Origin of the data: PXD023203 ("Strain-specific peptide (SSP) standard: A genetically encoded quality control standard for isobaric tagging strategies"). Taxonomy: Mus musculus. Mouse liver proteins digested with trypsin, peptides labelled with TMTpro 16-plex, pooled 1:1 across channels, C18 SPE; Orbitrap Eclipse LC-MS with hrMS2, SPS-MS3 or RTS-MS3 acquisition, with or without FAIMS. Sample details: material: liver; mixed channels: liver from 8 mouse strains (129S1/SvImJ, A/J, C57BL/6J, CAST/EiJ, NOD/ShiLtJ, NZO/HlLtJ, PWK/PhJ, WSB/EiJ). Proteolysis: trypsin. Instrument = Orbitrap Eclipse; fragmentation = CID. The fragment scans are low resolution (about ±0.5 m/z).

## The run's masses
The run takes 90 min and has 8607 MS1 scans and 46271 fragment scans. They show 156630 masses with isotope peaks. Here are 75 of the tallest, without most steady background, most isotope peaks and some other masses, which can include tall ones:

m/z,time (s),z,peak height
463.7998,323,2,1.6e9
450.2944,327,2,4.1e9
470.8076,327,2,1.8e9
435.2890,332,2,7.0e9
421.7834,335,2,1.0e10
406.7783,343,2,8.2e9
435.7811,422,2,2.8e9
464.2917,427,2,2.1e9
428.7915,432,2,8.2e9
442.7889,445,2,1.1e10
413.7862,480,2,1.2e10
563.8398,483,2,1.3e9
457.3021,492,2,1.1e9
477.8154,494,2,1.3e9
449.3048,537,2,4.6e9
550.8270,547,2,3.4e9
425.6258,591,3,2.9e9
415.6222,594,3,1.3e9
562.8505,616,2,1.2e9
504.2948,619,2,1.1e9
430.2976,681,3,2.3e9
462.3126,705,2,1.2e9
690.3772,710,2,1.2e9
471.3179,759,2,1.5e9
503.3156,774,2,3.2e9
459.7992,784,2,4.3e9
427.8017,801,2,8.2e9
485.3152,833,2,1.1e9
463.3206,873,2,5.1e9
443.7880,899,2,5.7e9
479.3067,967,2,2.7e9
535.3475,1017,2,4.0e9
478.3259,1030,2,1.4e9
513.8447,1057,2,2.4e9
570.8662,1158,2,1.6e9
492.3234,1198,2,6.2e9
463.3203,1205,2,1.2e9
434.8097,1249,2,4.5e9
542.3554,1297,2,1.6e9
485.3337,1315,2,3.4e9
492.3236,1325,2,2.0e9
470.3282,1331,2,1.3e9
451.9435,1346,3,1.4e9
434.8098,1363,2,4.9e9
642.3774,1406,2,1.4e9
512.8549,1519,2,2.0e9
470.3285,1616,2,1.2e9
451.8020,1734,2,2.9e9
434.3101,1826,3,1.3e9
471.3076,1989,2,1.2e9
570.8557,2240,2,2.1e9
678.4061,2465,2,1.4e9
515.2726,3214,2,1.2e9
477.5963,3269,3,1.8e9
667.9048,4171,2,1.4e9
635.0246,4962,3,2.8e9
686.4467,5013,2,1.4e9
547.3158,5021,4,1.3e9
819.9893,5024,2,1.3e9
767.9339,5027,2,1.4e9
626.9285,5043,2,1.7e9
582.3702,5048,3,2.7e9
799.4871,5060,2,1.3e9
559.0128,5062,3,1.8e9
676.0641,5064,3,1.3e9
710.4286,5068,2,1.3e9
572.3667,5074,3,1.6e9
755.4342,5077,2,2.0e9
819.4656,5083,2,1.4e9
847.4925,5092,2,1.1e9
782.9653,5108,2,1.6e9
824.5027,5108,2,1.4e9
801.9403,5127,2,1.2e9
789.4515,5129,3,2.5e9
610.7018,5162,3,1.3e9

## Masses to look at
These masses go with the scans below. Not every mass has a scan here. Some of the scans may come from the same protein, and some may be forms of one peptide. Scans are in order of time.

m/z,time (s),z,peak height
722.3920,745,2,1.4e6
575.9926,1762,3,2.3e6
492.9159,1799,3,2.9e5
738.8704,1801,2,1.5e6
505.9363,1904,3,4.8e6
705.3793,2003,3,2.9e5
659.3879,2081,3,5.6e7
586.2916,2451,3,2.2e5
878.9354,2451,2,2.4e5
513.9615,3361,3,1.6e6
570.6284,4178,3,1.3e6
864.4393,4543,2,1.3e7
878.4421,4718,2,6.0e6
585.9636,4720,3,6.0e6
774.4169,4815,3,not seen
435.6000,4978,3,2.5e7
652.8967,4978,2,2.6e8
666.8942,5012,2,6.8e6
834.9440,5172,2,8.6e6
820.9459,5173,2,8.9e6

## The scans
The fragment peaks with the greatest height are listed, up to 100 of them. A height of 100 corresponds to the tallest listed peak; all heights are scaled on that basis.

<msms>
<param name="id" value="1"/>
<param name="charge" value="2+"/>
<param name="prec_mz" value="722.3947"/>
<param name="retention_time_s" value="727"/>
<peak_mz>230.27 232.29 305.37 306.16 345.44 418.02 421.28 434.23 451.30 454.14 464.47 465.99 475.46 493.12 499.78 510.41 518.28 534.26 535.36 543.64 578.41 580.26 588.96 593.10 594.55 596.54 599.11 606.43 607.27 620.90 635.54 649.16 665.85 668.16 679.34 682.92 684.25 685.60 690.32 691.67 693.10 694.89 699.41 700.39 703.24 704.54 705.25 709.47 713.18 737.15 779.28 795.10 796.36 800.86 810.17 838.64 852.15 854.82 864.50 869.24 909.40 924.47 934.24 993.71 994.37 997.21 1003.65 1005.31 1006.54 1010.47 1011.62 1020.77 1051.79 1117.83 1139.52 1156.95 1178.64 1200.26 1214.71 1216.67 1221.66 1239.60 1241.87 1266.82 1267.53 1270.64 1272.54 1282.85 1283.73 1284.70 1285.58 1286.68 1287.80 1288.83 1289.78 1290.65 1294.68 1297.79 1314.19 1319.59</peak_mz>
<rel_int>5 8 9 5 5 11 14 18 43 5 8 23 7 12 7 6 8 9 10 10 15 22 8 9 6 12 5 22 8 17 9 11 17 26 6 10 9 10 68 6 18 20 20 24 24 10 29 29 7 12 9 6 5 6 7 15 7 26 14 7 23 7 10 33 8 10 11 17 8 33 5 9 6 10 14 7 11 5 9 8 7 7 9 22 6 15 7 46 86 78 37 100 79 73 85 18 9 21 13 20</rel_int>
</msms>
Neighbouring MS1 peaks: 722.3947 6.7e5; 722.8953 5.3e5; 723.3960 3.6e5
Top hit: (+304.21)-ETAEEEK(+304.21) - 90%
From: Golgb1 protein (Golgb1, B2RWW2)
Ions assigned: 451.30 -> y1+; 1010.47 -> y6+; 709.47 -> y3+; 909.40 -> y5+; 580.26 -> y2+; 606.43 -> b3+; 434.23 -> b1+; 838.64 -> y4+; 578.41 -> a3+; 864.50 -> b5+; 535.36 -> b2+; 607.27 -> b3+ iso1; 1011.62 -> y6+ iso1

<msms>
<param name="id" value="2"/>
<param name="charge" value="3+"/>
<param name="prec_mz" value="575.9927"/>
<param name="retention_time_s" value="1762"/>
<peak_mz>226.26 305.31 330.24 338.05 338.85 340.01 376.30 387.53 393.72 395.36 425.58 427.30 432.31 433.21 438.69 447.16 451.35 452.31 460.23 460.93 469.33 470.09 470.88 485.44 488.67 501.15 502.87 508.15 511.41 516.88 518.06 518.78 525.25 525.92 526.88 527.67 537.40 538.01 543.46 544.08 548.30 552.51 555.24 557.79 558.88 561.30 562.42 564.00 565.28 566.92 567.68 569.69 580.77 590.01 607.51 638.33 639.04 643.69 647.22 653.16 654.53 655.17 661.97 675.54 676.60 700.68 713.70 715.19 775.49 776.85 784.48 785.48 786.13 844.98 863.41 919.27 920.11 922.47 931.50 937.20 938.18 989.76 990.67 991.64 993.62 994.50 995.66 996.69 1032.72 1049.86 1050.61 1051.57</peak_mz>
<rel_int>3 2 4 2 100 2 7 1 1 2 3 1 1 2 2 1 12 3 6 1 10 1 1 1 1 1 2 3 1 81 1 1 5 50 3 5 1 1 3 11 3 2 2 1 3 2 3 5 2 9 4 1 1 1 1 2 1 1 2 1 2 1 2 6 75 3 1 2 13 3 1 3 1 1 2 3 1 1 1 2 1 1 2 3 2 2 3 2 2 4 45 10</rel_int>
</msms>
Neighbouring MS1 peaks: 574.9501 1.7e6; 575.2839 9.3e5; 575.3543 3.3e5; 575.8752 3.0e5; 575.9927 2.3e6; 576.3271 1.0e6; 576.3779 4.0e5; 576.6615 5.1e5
Top hit: (+304.21)-QSSQDSLPQK(+304.21) - 99%
From: Alpha-mannosidase 2 (Man2a1, P27046)
Ions assigned: 338.85 -> y3++; 516.88 -> b7-H2O++; 676.60 -> y3+; 525.92 -> b7++; 1050.61 -> b7+; 451.35 -> y1+; 1051.57 -> b7+ iso1; 469.33 -> b6++; 562.42 -> y2-NH3+; 452.31 -> y1+ iso1; 226.26 -> y1++; 991.64 -> y6+; 395.36 -> y4++

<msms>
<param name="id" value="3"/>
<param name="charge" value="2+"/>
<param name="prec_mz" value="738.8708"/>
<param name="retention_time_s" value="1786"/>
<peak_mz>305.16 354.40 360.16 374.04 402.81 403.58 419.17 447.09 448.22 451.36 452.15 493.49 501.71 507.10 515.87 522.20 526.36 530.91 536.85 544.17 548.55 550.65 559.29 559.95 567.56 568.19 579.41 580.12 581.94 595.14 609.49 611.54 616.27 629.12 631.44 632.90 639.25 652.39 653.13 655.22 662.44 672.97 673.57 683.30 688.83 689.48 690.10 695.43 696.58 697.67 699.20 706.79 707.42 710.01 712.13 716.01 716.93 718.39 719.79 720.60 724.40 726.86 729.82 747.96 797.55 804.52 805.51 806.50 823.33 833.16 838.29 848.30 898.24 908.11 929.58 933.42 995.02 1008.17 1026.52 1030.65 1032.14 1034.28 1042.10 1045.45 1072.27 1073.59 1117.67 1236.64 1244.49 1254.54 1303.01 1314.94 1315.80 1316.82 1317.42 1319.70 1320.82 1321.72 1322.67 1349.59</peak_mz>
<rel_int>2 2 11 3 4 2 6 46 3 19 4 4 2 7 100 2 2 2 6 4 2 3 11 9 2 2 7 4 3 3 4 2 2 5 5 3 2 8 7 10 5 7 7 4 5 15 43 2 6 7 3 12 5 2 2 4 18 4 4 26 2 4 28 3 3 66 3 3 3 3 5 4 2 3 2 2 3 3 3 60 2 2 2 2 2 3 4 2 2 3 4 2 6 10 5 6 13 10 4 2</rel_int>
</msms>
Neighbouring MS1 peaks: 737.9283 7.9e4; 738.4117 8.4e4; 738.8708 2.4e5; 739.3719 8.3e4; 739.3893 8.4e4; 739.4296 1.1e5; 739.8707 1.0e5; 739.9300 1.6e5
Top hit: (+42.01)-MDASPEPQQK(+304.21) - 99%
From: Sulfate anion transporter 1 (Slc26a1, P58735)
Ions assigned: 515.87 -> y6++; 804.52 -> y4+; 1030.65 -> y6+; 447.09 -> b4+; 729.82 -> p-H2O++; 451.36 -> y1+; 689.48 -> y3-H2O+; 559.29 -> y7++; 360.16 -> b3+; 655.22 -> b6-H2O+; 652.39 -> y9++; 579.41 -> y2+; 419.17 -> a4+; 707.42 -> y3+; 1117.67 -> y7+; 544.17 -> b5+; 1026.52 -> b9+; 448.22 -> b4+ iso1; 805.51 -> y4+ iso1

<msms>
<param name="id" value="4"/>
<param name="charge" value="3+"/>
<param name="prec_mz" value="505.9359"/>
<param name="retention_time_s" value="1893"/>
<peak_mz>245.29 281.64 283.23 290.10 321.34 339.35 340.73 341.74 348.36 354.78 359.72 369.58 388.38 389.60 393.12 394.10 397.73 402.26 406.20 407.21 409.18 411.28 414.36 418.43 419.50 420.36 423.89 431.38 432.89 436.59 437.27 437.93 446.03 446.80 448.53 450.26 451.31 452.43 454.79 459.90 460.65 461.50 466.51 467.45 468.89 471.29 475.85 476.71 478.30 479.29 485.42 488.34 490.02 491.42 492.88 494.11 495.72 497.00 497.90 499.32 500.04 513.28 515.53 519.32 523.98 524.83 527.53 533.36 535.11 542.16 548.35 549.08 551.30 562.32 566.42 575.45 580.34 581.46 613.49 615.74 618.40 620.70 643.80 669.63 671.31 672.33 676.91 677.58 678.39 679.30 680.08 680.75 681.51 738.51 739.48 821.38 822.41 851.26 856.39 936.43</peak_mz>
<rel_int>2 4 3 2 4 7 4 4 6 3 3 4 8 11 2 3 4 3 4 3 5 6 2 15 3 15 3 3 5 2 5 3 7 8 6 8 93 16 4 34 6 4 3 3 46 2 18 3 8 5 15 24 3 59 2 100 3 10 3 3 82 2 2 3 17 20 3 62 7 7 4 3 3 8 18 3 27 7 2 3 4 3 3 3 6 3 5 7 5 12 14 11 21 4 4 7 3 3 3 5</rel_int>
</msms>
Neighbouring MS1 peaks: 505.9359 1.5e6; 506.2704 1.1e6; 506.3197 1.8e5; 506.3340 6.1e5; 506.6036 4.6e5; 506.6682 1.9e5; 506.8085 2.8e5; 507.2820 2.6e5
Top hit: (+304.21)-FNDGT(-18.01)DEK(+304.21) - 50% or (+304.21)-FNDGTD(-18.01)EK(+304.21) - 40%
From: ATP synthase F(1) complex subunit alpha, mitochondrial (Atp5f1a, Q03265)
Ions assigned (best match): 451.31 -> y1+; 500.04 -> p-H2O+++; 468.89 -> b6++; 459.90 -> b6-H2O++; 580.34 -> y2+; 681.51 -> b3+; 475.85 -> y6++; 566.42 -> b2+; 418.43 -> y5++; 389.60 -> y4++; 562.32 -> y2-H2O+; 581.46 -> y2+ iso1; 936.43 -> b6+; 738.51 -> b4+

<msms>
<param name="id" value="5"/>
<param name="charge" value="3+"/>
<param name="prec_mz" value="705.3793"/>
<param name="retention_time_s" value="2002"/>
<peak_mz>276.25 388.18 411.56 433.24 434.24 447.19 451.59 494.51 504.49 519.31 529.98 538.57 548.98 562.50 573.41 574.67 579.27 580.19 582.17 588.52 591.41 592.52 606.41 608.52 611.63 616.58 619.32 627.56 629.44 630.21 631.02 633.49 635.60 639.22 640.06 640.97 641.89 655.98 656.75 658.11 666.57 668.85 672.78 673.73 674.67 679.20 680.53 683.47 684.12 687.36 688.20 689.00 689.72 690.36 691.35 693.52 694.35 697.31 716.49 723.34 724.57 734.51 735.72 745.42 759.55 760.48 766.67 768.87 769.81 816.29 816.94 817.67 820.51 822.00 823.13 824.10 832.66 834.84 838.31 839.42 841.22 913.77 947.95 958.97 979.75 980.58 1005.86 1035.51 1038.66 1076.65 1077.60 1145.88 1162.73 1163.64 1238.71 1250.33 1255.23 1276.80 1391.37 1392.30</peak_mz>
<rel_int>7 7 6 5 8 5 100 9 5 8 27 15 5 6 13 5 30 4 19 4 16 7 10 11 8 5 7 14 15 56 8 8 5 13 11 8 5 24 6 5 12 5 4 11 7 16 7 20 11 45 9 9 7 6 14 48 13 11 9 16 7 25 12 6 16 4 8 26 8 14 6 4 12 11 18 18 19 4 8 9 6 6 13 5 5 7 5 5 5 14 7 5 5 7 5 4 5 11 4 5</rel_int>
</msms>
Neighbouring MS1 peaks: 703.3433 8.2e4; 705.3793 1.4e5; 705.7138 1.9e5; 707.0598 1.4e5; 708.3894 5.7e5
Top hit: (+304.21)-QASPETSASLDGSQK(+304.21) - 99%
From: Golgb1 protein (Golgb1, B2RWW2)
Ions assigned: 451.59 -> y1+; 630.21 -> b10-H2O++; 687.36 -> b11-H2O++; 579.27 -> y2+; 529.98 -> b8-H2O++; 768.87 -> b13++; 832.66 -> b14++ or y14-H2O++; 591.41 -> b3+; 759.55 -> b13-H2O++; 723.34 -> y4+; 1076.65 -> b8+; 639.22 -> b10++; 573.41 -> b3-H2O+ or b9-H2O++; 666.57 -> y3+; 820.51 -> y5-H2O+; 1276.80 -> b10+; 494.51 -> b7-H2O++; 838.31 -> y5+; 1163.64 -> b9+; 1077.60 -> b8+ iso1; 592.52 -> b3+ iso1; 433.24 -> b1+; 1038.66 -> y7+; 504.49 -> b2+; 817.67 -> b5+; 580.19 -> y2+ iso1

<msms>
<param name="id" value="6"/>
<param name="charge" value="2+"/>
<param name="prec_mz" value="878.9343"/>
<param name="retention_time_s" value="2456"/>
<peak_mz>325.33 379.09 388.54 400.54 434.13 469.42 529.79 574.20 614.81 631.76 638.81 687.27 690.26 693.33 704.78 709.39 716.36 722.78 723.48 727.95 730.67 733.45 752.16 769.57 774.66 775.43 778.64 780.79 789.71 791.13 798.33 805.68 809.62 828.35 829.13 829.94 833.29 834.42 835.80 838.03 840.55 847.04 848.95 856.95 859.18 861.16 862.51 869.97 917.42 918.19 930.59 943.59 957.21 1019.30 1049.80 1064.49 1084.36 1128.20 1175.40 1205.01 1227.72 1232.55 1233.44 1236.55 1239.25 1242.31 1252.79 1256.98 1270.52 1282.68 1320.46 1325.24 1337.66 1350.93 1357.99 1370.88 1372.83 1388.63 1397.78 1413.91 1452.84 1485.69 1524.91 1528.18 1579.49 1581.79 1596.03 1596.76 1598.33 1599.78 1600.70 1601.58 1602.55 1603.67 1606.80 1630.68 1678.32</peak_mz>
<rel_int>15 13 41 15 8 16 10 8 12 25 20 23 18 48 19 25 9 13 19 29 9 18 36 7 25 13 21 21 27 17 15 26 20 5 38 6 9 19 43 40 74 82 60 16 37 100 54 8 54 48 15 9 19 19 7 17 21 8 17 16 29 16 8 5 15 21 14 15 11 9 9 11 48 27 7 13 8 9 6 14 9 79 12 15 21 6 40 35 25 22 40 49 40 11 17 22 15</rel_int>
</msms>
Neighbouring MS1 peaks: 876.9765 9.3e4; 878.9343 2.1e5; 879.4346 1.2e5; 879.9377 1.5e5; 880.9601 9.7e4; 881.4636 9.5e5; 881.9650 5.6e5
Top hit: (+304.21)-DC(+57.02)LFASQSGSQPR - 98%
From: Alpha-mannosidase 2 (Man2a1, P27046)
Ions assigned: 1485.69 -> b11+; 840.55 -> b4+; 917.42 -> y9+; 1337.66 -> y12+; 693.33 -> b3+; 1064.49 -> y10+; 1270.52 -> b9+; 869.97 -> p-H2O++; 828.35 -> y8-H2O+

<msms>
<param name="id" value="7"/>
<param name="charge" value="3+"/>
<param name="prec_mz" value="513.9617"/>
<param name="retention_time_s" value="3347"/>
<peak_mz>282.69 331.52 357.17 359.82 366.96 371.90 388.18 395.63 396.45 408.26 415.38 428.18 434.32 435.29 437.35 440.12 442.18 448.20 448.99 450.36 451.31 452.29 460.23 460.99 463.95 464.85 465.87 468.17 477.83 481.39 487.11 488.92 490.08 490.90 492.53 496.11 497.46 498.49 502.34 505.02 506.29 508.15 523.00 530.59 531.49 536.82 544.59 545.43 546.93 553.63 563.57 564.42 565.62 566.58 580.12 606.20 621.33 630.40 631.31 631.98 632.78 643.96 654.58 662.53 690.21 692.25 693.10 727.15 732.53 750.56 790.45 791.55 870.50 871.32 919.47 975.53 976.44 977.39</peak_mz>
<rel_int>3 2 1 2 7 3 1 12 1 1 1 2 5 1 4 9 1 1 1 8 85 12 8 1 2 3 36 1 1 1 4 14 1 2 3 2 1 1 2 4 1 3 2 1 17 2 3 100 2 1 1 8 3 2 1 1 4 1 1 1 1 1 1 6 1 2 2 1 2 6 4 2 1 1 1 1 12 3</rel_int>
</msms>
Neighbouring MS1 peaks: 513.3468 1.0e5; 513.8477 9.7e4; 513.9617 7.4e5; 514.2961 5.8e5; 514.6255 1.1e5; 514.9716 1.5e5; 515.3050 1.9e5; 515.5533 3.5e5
Top hit: (+304.21)-EPMQT(+27.99)GIK(+304.21) - 80% or (+304.21)-EPMQT(+27.99)GLK(+304.21) - 10%
From: ATP synthase F(1) complex subunit alpha, mitochondrial (Atp5f1a, Q03265)
Ions assigned (best match): 545.43 -> b7++; 451.31 -> y1+; 531.49 -> b2+; 488.92 -> b6++; 976.44 -> b6+; 395.63 -> b4++; 452.29 -> y1+ iso1; 440.12 -> y5++; 460.23 -> b5++; 564.42 -> y2+; 662.53 -> b3+; 750.56 -> y4+; 790.45 -> b4+; 621.33 -> y3+; 977.39 -> b6+ iso1; 508.15 -> p-H2O+++; 732.53 -> y4-H2O+; 791.55 -> b4+ iso1

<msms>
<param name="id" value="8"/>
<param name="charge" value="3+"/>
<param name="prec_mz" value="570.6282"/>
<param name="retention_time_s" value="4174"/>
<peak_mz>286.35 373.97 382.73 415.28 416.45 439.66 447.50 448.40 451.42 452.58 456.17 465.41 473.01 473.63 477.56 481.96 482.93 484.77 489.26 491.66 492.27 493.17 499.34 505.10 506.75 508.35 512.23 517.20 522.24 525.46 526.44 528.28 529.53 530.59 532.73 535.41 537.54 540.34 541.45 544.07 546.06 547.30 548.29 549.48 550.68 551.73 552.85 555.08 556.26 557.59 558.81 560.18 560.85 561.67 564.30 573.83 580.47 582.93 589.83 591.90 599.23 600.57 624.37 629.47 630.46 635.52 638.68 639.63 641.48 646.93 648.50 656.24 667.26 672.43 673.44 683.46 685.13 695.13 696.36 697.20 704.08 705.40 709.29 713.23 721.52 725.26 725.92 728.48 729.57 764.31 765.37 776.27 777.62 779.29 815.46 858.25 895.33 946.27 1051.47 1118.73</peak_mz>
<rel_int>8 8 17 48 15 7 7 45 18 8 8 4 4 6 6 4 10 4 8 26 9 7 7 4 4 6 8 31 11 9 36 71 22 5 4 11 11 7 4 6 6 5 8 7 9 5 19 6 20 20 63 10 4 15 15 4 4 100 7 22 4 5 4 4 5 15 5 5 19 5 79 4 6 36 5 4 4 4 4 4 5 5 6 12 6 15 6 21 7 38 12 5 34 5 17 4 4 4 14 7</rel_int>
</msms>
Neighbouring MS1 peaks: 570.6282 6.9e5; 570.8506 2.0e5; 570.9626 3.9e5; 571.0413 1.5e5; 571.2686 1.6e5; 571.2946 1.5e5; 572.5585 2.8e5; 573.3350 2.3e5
Top hit: (+304.21)-TGTAEMSSILEE(-18.01)R - 45% or (+304.21)-TGTAEMSSILE(-18.01)ER - 35% or something else - 20%
From: ATP synthase F(1) complex subunit alpha, mitochondrial (Atp5f1a, Q03265), if the peptide is right
Ions assigned (best match): 582.93 -> b9-H2O++; 648.50 -> b10++; 528.28 -> y4+; 415.28 -> y3+; 448.40 -> b6++; 526.44 -> b8-H2O++; 591.90 -> b9++; 728.48 -> y6+; 641.48 -> y5+; 815.46 -> y7+; 416.45 -> y3+ iso1; 635.52 -> b4+; 564.30 -> b3+; 713.23 -> b11++; 535.41 -> b8++; 482.93 -> b7-H2O++; 286.35 -> y2+; 729.57 -> y6+ iso1; 573.83 -> y10++

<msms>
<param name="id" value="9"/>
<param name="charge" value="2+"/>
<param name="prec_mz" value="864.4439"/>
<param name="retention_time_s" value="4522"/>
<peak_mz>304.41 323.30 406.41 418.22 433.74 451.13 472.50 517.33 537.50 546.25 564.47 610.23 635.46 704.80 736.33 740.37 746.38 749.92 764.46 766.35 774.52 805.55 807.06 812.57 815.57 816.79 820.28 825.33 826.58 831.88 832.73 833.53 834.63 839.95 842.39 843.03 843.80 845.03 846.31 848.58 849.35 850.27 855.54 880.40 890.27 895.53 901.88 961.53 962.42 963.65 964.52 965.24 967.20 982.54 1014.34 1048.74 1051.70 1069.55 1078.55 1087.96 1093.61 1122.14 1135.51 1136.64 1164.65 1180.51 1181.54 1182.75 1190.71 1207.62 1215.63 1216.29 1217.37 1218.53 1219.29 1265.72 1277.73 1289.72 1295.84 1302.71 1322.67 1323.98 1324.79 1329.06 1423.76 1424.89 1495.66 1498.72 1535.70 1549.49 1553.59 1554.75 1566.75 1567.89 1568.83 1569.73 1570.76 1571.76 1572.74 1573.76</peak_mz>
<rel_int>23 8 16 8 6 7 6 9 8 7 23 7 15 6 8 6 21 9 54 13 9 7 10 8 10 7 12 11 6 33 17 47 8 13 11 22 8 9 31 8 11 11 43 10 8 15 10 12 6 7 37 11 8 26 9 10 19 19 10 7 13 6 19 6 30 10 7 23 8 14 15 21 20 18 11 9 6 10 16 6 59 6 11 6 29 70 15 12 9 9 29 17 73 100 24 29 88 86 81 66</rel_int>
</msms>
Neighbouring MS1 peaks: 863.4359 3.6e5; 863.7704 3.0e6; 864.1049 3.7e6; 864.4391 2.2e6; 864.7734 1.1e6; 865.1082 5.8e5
Top hit: (+304.21)-TGTAEMSSILEER - 99%
From: ATP synthase F(1) complex subunit alpha, mitochondrial (Atp5f1a, Q03265)
Ions assigned: 1424.89 -> b11+; 1322.67 -> y12+; 764.46 -> b5+; 833.53 -> y7+; 855.54 -> p-H2O++; 964.52 -> y8+; 1164.65 -> y10+; 982.54 -> b7+; 564.47 -> b3+; 1182.75 -> b9+; 746.38 -> y6+ or b5-H2O+; 1069.55 -> b8+; 406.41 -> b1+; 1295.84 -> b10+; 895.53 -> b6+; 635.46 -> b4+; 1093.61 -> y9+; 1265.72 -> y11+; 834.63 -> y7+ iso1; 546.25 -> y4+; 1277.73 -> b10-H2O+

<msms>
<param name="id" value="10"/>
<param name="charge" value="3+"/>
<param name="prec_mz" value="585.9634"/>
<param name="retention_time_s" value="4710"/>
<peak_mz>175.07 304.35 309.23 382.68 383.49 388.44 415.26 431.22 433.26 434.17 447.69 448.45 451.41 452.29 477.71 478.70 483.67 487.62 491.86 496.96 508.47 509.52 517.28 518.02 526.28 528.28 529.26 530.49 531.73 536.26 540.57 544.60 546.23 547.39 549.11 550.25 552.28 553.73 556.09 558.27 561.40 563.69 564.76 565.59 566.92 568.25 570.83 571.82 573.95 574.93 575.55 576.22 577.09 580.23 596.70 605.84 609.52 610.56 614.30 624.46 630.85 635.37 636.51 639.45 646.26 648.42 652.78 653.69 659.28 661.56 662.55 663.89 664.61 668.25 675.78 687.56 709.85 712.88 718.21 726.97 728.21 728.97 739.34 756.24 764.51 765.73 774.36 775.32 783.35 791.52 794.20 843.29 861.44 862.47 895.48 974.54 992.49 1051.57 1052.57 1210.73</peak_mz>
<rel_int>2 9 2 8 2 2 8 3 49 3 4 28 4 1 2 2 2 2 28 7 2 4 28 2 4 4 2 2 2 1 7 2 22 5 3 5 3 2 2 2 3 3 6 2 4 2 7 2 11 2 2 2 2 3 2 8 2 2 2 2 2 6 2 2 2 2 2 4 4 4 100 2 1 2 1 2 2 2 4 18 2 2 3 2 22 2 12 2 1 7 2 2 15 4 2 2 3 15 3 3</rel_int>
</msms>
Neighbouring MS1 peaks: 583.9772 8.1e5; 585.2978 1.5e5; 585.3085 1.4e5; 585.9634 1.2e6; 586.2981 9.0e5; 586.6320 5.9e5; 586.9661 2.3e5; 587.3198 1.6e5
Compared with scan 9, the neutral mass is about 28.00 Da heavier. Shared peaks include scan 9's b4+, b5+ and y4+. Shifted by that mass: that scan's b9+ to 1210.73, y7+ to 861.44, y8+ to 992.49.
Top hit: (+304.21)-TGTAEMSS(+27.99)ILEER - 90%
From: ATP synthase F(1) complex subunit alpha, mitochondrial (Atp5f1a, Q03265)
Ions assigned: 662.55 -> b10++; 433.26 -> y3+; 491.86 -> b7++; 448.45 -> b6++; 764.51 -> b5+; 546.23 -> y4+; 726.97 -> b11++; 861.44 -> y7+; 774.36 -> y6+; 304.35 -> y2+; 415.26 -> y3-H2O+; 605.84 -> b9++; 382.68 -> b5++; 791.52 -> b12++; 496.96 -> y8++; 635.37 -> b4+; 547.39 -> y4+ iso1; 862.47 -> y7+ iso1; 659.28 -> y5+; 528.28 -> y4-H2O+; 434.17 -> y3+ iso1; 561.40 -> y9++; 992.49 -> y8+; 431.22 -> y7++; 1210.73 -> b9+; 636.51 -> b4+ iso1; 775.32 -> y6+ iso1

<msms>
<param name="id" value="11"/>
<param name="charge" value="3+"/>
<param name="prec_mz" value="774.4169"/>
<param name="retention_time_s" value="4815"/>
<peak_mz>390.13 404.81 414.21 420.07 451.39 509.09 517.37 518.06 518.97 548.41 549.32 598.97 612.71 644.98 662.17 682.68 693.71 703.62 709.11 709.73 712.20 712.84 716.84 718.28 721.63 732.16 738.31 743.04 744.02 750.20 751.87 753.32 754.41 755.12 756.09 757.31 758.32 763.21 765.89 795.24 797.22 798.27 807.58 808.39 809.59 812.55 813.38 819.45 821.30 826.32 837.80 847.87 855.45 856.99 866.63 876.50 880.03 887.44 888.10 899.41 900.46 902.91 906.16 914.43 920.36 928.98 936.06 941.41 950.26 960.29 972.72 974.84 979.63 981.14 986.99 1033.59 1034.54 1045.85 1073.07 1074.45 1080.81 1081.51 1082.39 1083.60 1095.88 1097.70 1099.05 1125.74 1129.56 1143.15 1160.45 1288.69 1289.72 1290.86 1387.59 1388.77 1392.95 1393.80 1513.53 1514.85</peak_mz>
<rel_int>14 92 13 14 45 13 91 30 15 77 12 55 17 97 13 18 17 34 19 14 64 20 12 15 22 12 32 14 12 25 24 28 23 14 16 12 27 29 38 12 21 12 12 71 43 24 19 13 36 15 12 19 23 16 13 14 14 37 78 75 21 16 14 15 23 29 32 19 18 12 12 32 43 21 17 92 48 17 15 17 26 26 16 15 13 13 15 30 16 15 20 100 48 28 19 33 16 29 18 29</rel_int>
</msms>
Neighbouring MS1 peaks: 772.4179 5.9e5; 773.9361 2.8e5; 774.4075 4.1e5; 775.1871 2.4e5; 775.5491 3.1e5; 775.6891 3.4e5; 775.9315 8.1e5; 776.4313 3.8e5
Top hit: (+304.21)-SGYLSSPEYPQPYPK(+304.21) - 99%
From: Mannan-binding lectin serine protease 2 (Masp2, Q91WP0)
Ions assigned: 1288.69 -> b9+; 644.98 -> b9++; 1033.59 -> y6+; 404.81 -> y4++; 517.37 -> y6++; 548.41 -> y2+; 899.41 -> b6+; 808.39 -> y4+; 712.20 -> y9++; 598.97 -> y7++; 1289.72 -> b9+ iso1; 1034.54 -> y6+ iso1; 451.39 -> y1+; 809.59 -> y4+ iso1; 887.44 -> b13++; 936.06 -> b14++; 1125.74 -> b8+; 812.55 -> b5+; 855.45 -> y12++; 900.46 -> b6+ iso1; 693.71 -> b10++; 549.32 -> y2+ iso1

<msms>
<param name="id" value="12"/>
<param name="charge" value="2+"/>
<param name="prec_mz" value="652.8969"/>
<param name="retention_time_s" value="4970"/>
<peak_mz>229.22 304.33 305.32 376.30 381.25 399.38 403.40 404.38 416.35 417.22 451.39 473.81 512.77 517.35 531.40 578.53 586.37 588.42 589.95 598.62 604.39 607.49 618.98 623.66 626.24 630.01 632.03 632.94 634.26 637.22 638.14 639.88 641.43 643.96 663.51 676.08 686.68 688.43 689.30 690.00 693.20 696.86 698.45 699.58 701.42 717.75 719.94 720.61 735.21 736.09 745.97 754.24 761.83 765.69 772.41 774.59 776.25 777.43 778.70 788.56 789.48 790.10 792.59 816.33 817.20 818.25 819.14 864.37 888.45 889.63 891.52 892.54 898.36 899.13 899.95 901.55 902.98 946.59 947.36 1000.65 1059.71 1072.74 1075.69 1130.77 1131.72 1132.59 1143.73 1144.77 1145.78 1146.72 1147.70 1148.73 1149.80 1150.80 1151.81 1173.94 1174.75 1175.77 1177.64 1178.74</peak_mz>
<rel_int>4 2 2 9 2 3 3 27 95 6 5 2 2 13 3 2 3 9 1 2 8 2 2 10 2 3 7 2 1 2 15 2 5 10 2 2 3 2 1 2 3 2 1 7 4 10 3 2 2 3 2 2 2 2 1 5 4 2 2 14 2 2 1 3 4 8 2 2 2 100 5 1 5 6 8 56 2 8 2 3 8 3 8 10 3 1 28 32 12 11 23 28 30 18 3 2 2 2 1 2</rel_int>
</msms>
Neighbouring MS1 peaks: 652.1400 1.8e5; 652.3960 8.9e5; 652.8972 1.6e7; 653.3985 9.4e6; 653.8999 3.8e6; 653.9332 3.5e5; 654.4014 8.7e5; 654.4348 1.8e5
Top hit: (+304.21)-VLSIGDGIAR - 99%
From: ATP synthase F(1) complex subunit alpha, mitochondrial (Atp5f1a, Q03265)
Ions assigned: 889.63 -> b6+; 416.35 -> y4+; 901.55 -> y9+; 404.38 -> b1+; 788.56 -> y8+; 517.35 -> b2+; 717.75 -> b4+; 1130.77 -> b9+; 643.96 -> p-H2O++; 376.30 -> a1+; 588.42 -> y6+; 604.39 -> b3+; 1059.71 -> b8+; 946.59 -> b7+; 699.58 -> b4-H2O+; 417.22 -> y4+ iso1; 451.39 -> y9++; 774.59 -> b5+; 701.42 -> y7+; 229.22 -> y2-NH3+; 586.37 -> b3-H2O+; 399.38 -> y4-NH3+; 531.40 -> y5+; 1131.72 -> b9+ iso1; 789.48 -> y8+ iso1

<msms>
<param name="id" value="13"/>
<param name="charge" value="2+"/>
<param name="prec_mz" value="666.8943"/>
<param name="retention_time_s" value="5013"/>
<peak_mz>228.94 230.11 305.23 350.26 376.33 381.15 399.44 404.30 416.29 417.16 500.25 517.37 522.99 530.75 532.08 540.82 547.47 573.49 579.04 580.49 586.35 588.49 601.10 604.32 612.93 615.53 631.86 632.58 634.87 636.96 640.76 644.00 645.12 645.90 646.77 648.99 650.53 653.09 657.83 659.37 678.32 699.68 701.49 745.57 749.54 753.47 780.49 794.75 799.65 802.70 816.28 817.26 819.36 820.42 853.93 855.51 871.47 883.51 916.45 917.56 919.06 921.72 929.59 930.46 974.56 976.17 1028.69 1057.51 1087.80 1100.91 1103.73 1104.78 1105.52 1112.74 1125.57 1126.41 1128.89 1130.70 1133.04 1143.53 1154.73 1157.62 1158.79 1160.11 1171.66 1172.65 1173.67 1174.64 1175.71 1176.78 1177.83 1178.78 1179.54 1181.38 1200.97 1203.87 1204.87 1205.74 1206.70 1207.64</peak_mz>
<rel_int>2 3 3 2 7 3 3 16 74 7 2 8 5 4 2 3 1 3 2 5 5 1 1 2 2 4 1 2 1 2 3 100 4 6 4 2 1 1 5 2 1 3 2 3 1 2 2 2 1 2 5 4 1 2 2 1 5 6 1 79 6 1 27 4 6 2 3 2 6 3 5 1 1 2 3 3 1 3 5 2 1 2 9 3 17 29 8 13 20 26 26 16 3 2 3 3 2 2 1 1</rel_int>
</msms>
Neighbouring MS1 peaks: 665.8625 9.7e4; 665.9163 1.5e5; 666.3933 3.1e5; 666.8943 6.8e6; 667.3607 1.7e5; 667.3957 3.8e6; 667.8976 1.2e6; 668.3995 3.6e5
Compared with scan 12, this peptide measures about 27.99 Da heavier. Shared peaks include scan 12's b1+, b2+ and y4+. Shifted by that mass: that scan's b4+ to 745.57, b6+ to 917.56, b7+ to 974.56, b8+ to 1087.80, b9+ to 1158.79.
Top hit: (+304.21)-VLS(+27.99)IGDGIAR - 90%
From: ATP synthase F(1) complex subunit alpha, mitochondrial (Atp5f1a, Q03265)
Ions assigned: 917.56 -> b6+; 416.29 -> y4+; 929.59 -> y9+; 404.30 -> b1+; 1158.79 -> b9+; 517.37 -> b2+; 376.33 -> a1+; 417.16 -> y4+ iso1; 974.56 -> b7+; 1087.80 -> b8+; 930.46 -> y9+ iso1; 1130.70 -> a9+; 745.57 -> b4+

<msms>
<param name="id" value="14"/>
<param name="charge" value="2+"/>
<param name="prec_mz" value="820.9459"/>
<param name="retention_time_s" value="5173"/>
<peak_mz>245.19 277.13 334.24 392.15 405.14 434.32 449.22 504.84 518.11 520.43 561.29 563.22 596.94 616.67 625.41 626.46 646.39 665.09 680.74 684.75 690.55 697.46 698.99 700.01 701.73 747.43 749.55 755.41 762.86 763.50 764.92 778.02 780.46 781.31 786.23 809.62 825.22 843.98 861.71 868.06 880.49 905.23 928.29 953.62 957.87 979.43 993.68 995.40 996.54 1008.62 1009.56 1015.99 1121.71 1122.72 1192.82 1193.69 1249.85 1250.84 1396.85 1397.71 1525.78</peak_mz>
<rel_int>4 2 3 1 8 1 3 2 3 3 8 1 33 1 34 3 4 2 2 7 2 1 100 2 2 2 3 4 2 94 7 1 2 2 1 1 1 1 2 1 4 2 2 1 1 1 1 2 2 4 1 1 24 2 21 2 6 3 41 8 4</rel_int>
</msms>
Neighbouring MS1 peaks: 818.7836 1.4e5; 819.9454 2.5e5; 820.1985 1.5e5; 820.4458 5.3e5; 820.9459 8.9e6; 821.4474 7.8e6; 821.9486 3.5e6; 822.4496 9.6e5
Top hit: (+304.21)-EIVTNFLAGFEP - 99%
From: ATP synthase F(1) complex subunit alpha, mitochondrial (Atp5f1a, Q03265)
Ions assigned: 1396.85 -> b10+; 1121.71 -> b7+; 1192.82 -> b8+; 1397.71 -> b10+ iso1; 1249.85 -> b9+; 1008.62 -> b6+; 245.19 -> y2+; 646.39 -> b3+; 1525.78 -> b11+; 1250.84 -> b9+ iso1; 520.43 -> y5+; 449.22 -> y4+; 1122.72 -> b7+ iso1; 1193.69 -> b8+ iso1; 1009.56 -> b6+ iso1

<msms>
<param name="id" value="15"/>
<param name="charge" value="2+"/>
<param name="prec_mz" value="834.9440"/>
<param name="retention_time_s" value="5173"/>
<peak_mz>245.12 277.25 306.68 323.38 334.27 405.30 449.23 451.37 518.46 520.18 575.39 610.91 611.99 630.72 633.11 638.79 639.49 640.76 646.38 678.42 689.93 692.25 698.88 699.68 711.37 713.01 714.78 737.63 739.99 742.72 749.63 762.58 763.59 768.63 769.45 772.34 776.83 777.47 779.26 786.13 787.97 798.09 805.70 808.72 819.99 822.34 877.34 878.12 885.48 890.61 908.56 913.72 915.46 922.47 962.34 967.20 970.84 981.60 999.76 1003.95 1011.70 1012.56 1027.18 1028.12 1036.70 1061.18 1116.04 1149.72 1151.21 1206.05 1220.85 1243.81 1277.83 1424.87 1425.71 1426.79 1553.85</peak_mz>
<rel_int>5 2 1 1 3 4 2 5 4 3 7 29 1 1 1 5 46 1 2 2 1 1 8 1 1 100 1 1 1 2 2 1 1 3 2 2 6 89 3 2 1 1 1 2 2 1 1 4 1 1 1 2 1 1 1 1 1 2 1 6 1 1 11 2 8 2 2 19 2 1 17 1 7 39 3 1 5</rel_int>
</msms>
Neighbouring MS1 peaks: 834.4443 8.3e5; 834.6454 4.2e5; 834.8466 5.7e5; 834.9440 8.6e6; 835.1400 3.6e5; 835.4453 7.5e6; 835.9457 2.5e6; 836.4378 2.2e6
Top hit: not identified

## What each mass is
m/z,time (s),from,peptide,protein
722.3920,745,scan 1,(+304.21)-ETAEEEK(+304.21),Golgb1
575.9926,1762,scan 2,(+304.21)-QSSQDSLPQK(+304.21),Man2a1
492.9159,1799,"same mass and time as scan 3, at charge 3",(+42.01)-MDASPEPQQK(+304.21),Slc26a1
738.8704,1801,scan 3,(+42.01)-MDASPEPQQK(+304.21),Slc26a1
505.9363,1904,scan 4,(+304.21)-FNDGT(-18.01)DEK(+304.21) (site uncertain),Atp5f1a
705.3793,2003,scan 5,(+304.21)-QASPETSASLDGSQK(+304.21),Golgb1
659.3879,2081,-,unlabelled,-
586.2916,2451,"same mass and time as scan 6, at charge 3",(+304.21)-DC(+57.02)LFASQSGSQPR,Man2a1
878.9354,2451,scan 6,(+304.21)-DC(+57.02)LFASQSGSQPR,Man2a1
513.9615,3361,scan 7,(+304.21)-EPMQT(+27.99)GIK(+304.21) (I or L uncertain),Atp5f1a
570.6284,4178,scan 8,(+304.21)-TGTAEMSSILEE(-18.01)R (only a guess),"Atp5f1a, if the peptide is right"
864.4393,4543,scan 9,(+304.21)-TGTAEMSSILEER,Atp5f1a
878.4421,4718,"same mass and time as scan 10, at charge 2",(+304.21)-TGTAEMSS(+27.99)ILEER,Atp5f1a
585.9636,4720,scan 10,(+304.21)-TGTAEMSS(+27.99)ILEER,Atp5f1a
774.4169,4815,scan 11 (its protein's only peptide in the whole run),(+304.21)-SGYLSSPEYPQPYPK(+304.21),Masp2 (rests on one peptide)
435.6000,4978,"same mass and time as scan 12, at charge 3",(+304.21)-VLSIGDGIAR,Atp5f1a
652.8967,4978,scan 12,(+304.21)-VLSIGDGIAR,Atp5f1a
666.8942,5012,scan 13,(+304.21)-VLS(+27.99)IGDGIAR,Atp5f1a
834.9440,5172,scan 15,unlabelled,-
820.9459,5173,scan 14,(+304.21)-EIVTNFLAGFEP,Atp5f1a

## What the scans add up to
- Scans 1 and 5: 2 peptides of Golgb1 protein (Golgb1, B2RWW2). These scans cover residues 1901-1907 and 2987-3001 of its 3238 residues.
- Scans 2 and 6: 2 peptides of Alpha-mannosidase 2 (Man2a1, P27046). These scans cover residues 114-126 and 628-637 of its 1150 residues.
- Scans 4, 7, 9, 10, 12, 13 and 14: 5 peptides of ATP synthase F(1) complex subunit alpha, mitochondrial (Atp5f1a, Q03265). These scans cover residues 46-58, 74-83, 187-194, 232-239 and 542-553 of its 553 residues. Scan 8 may belong here too.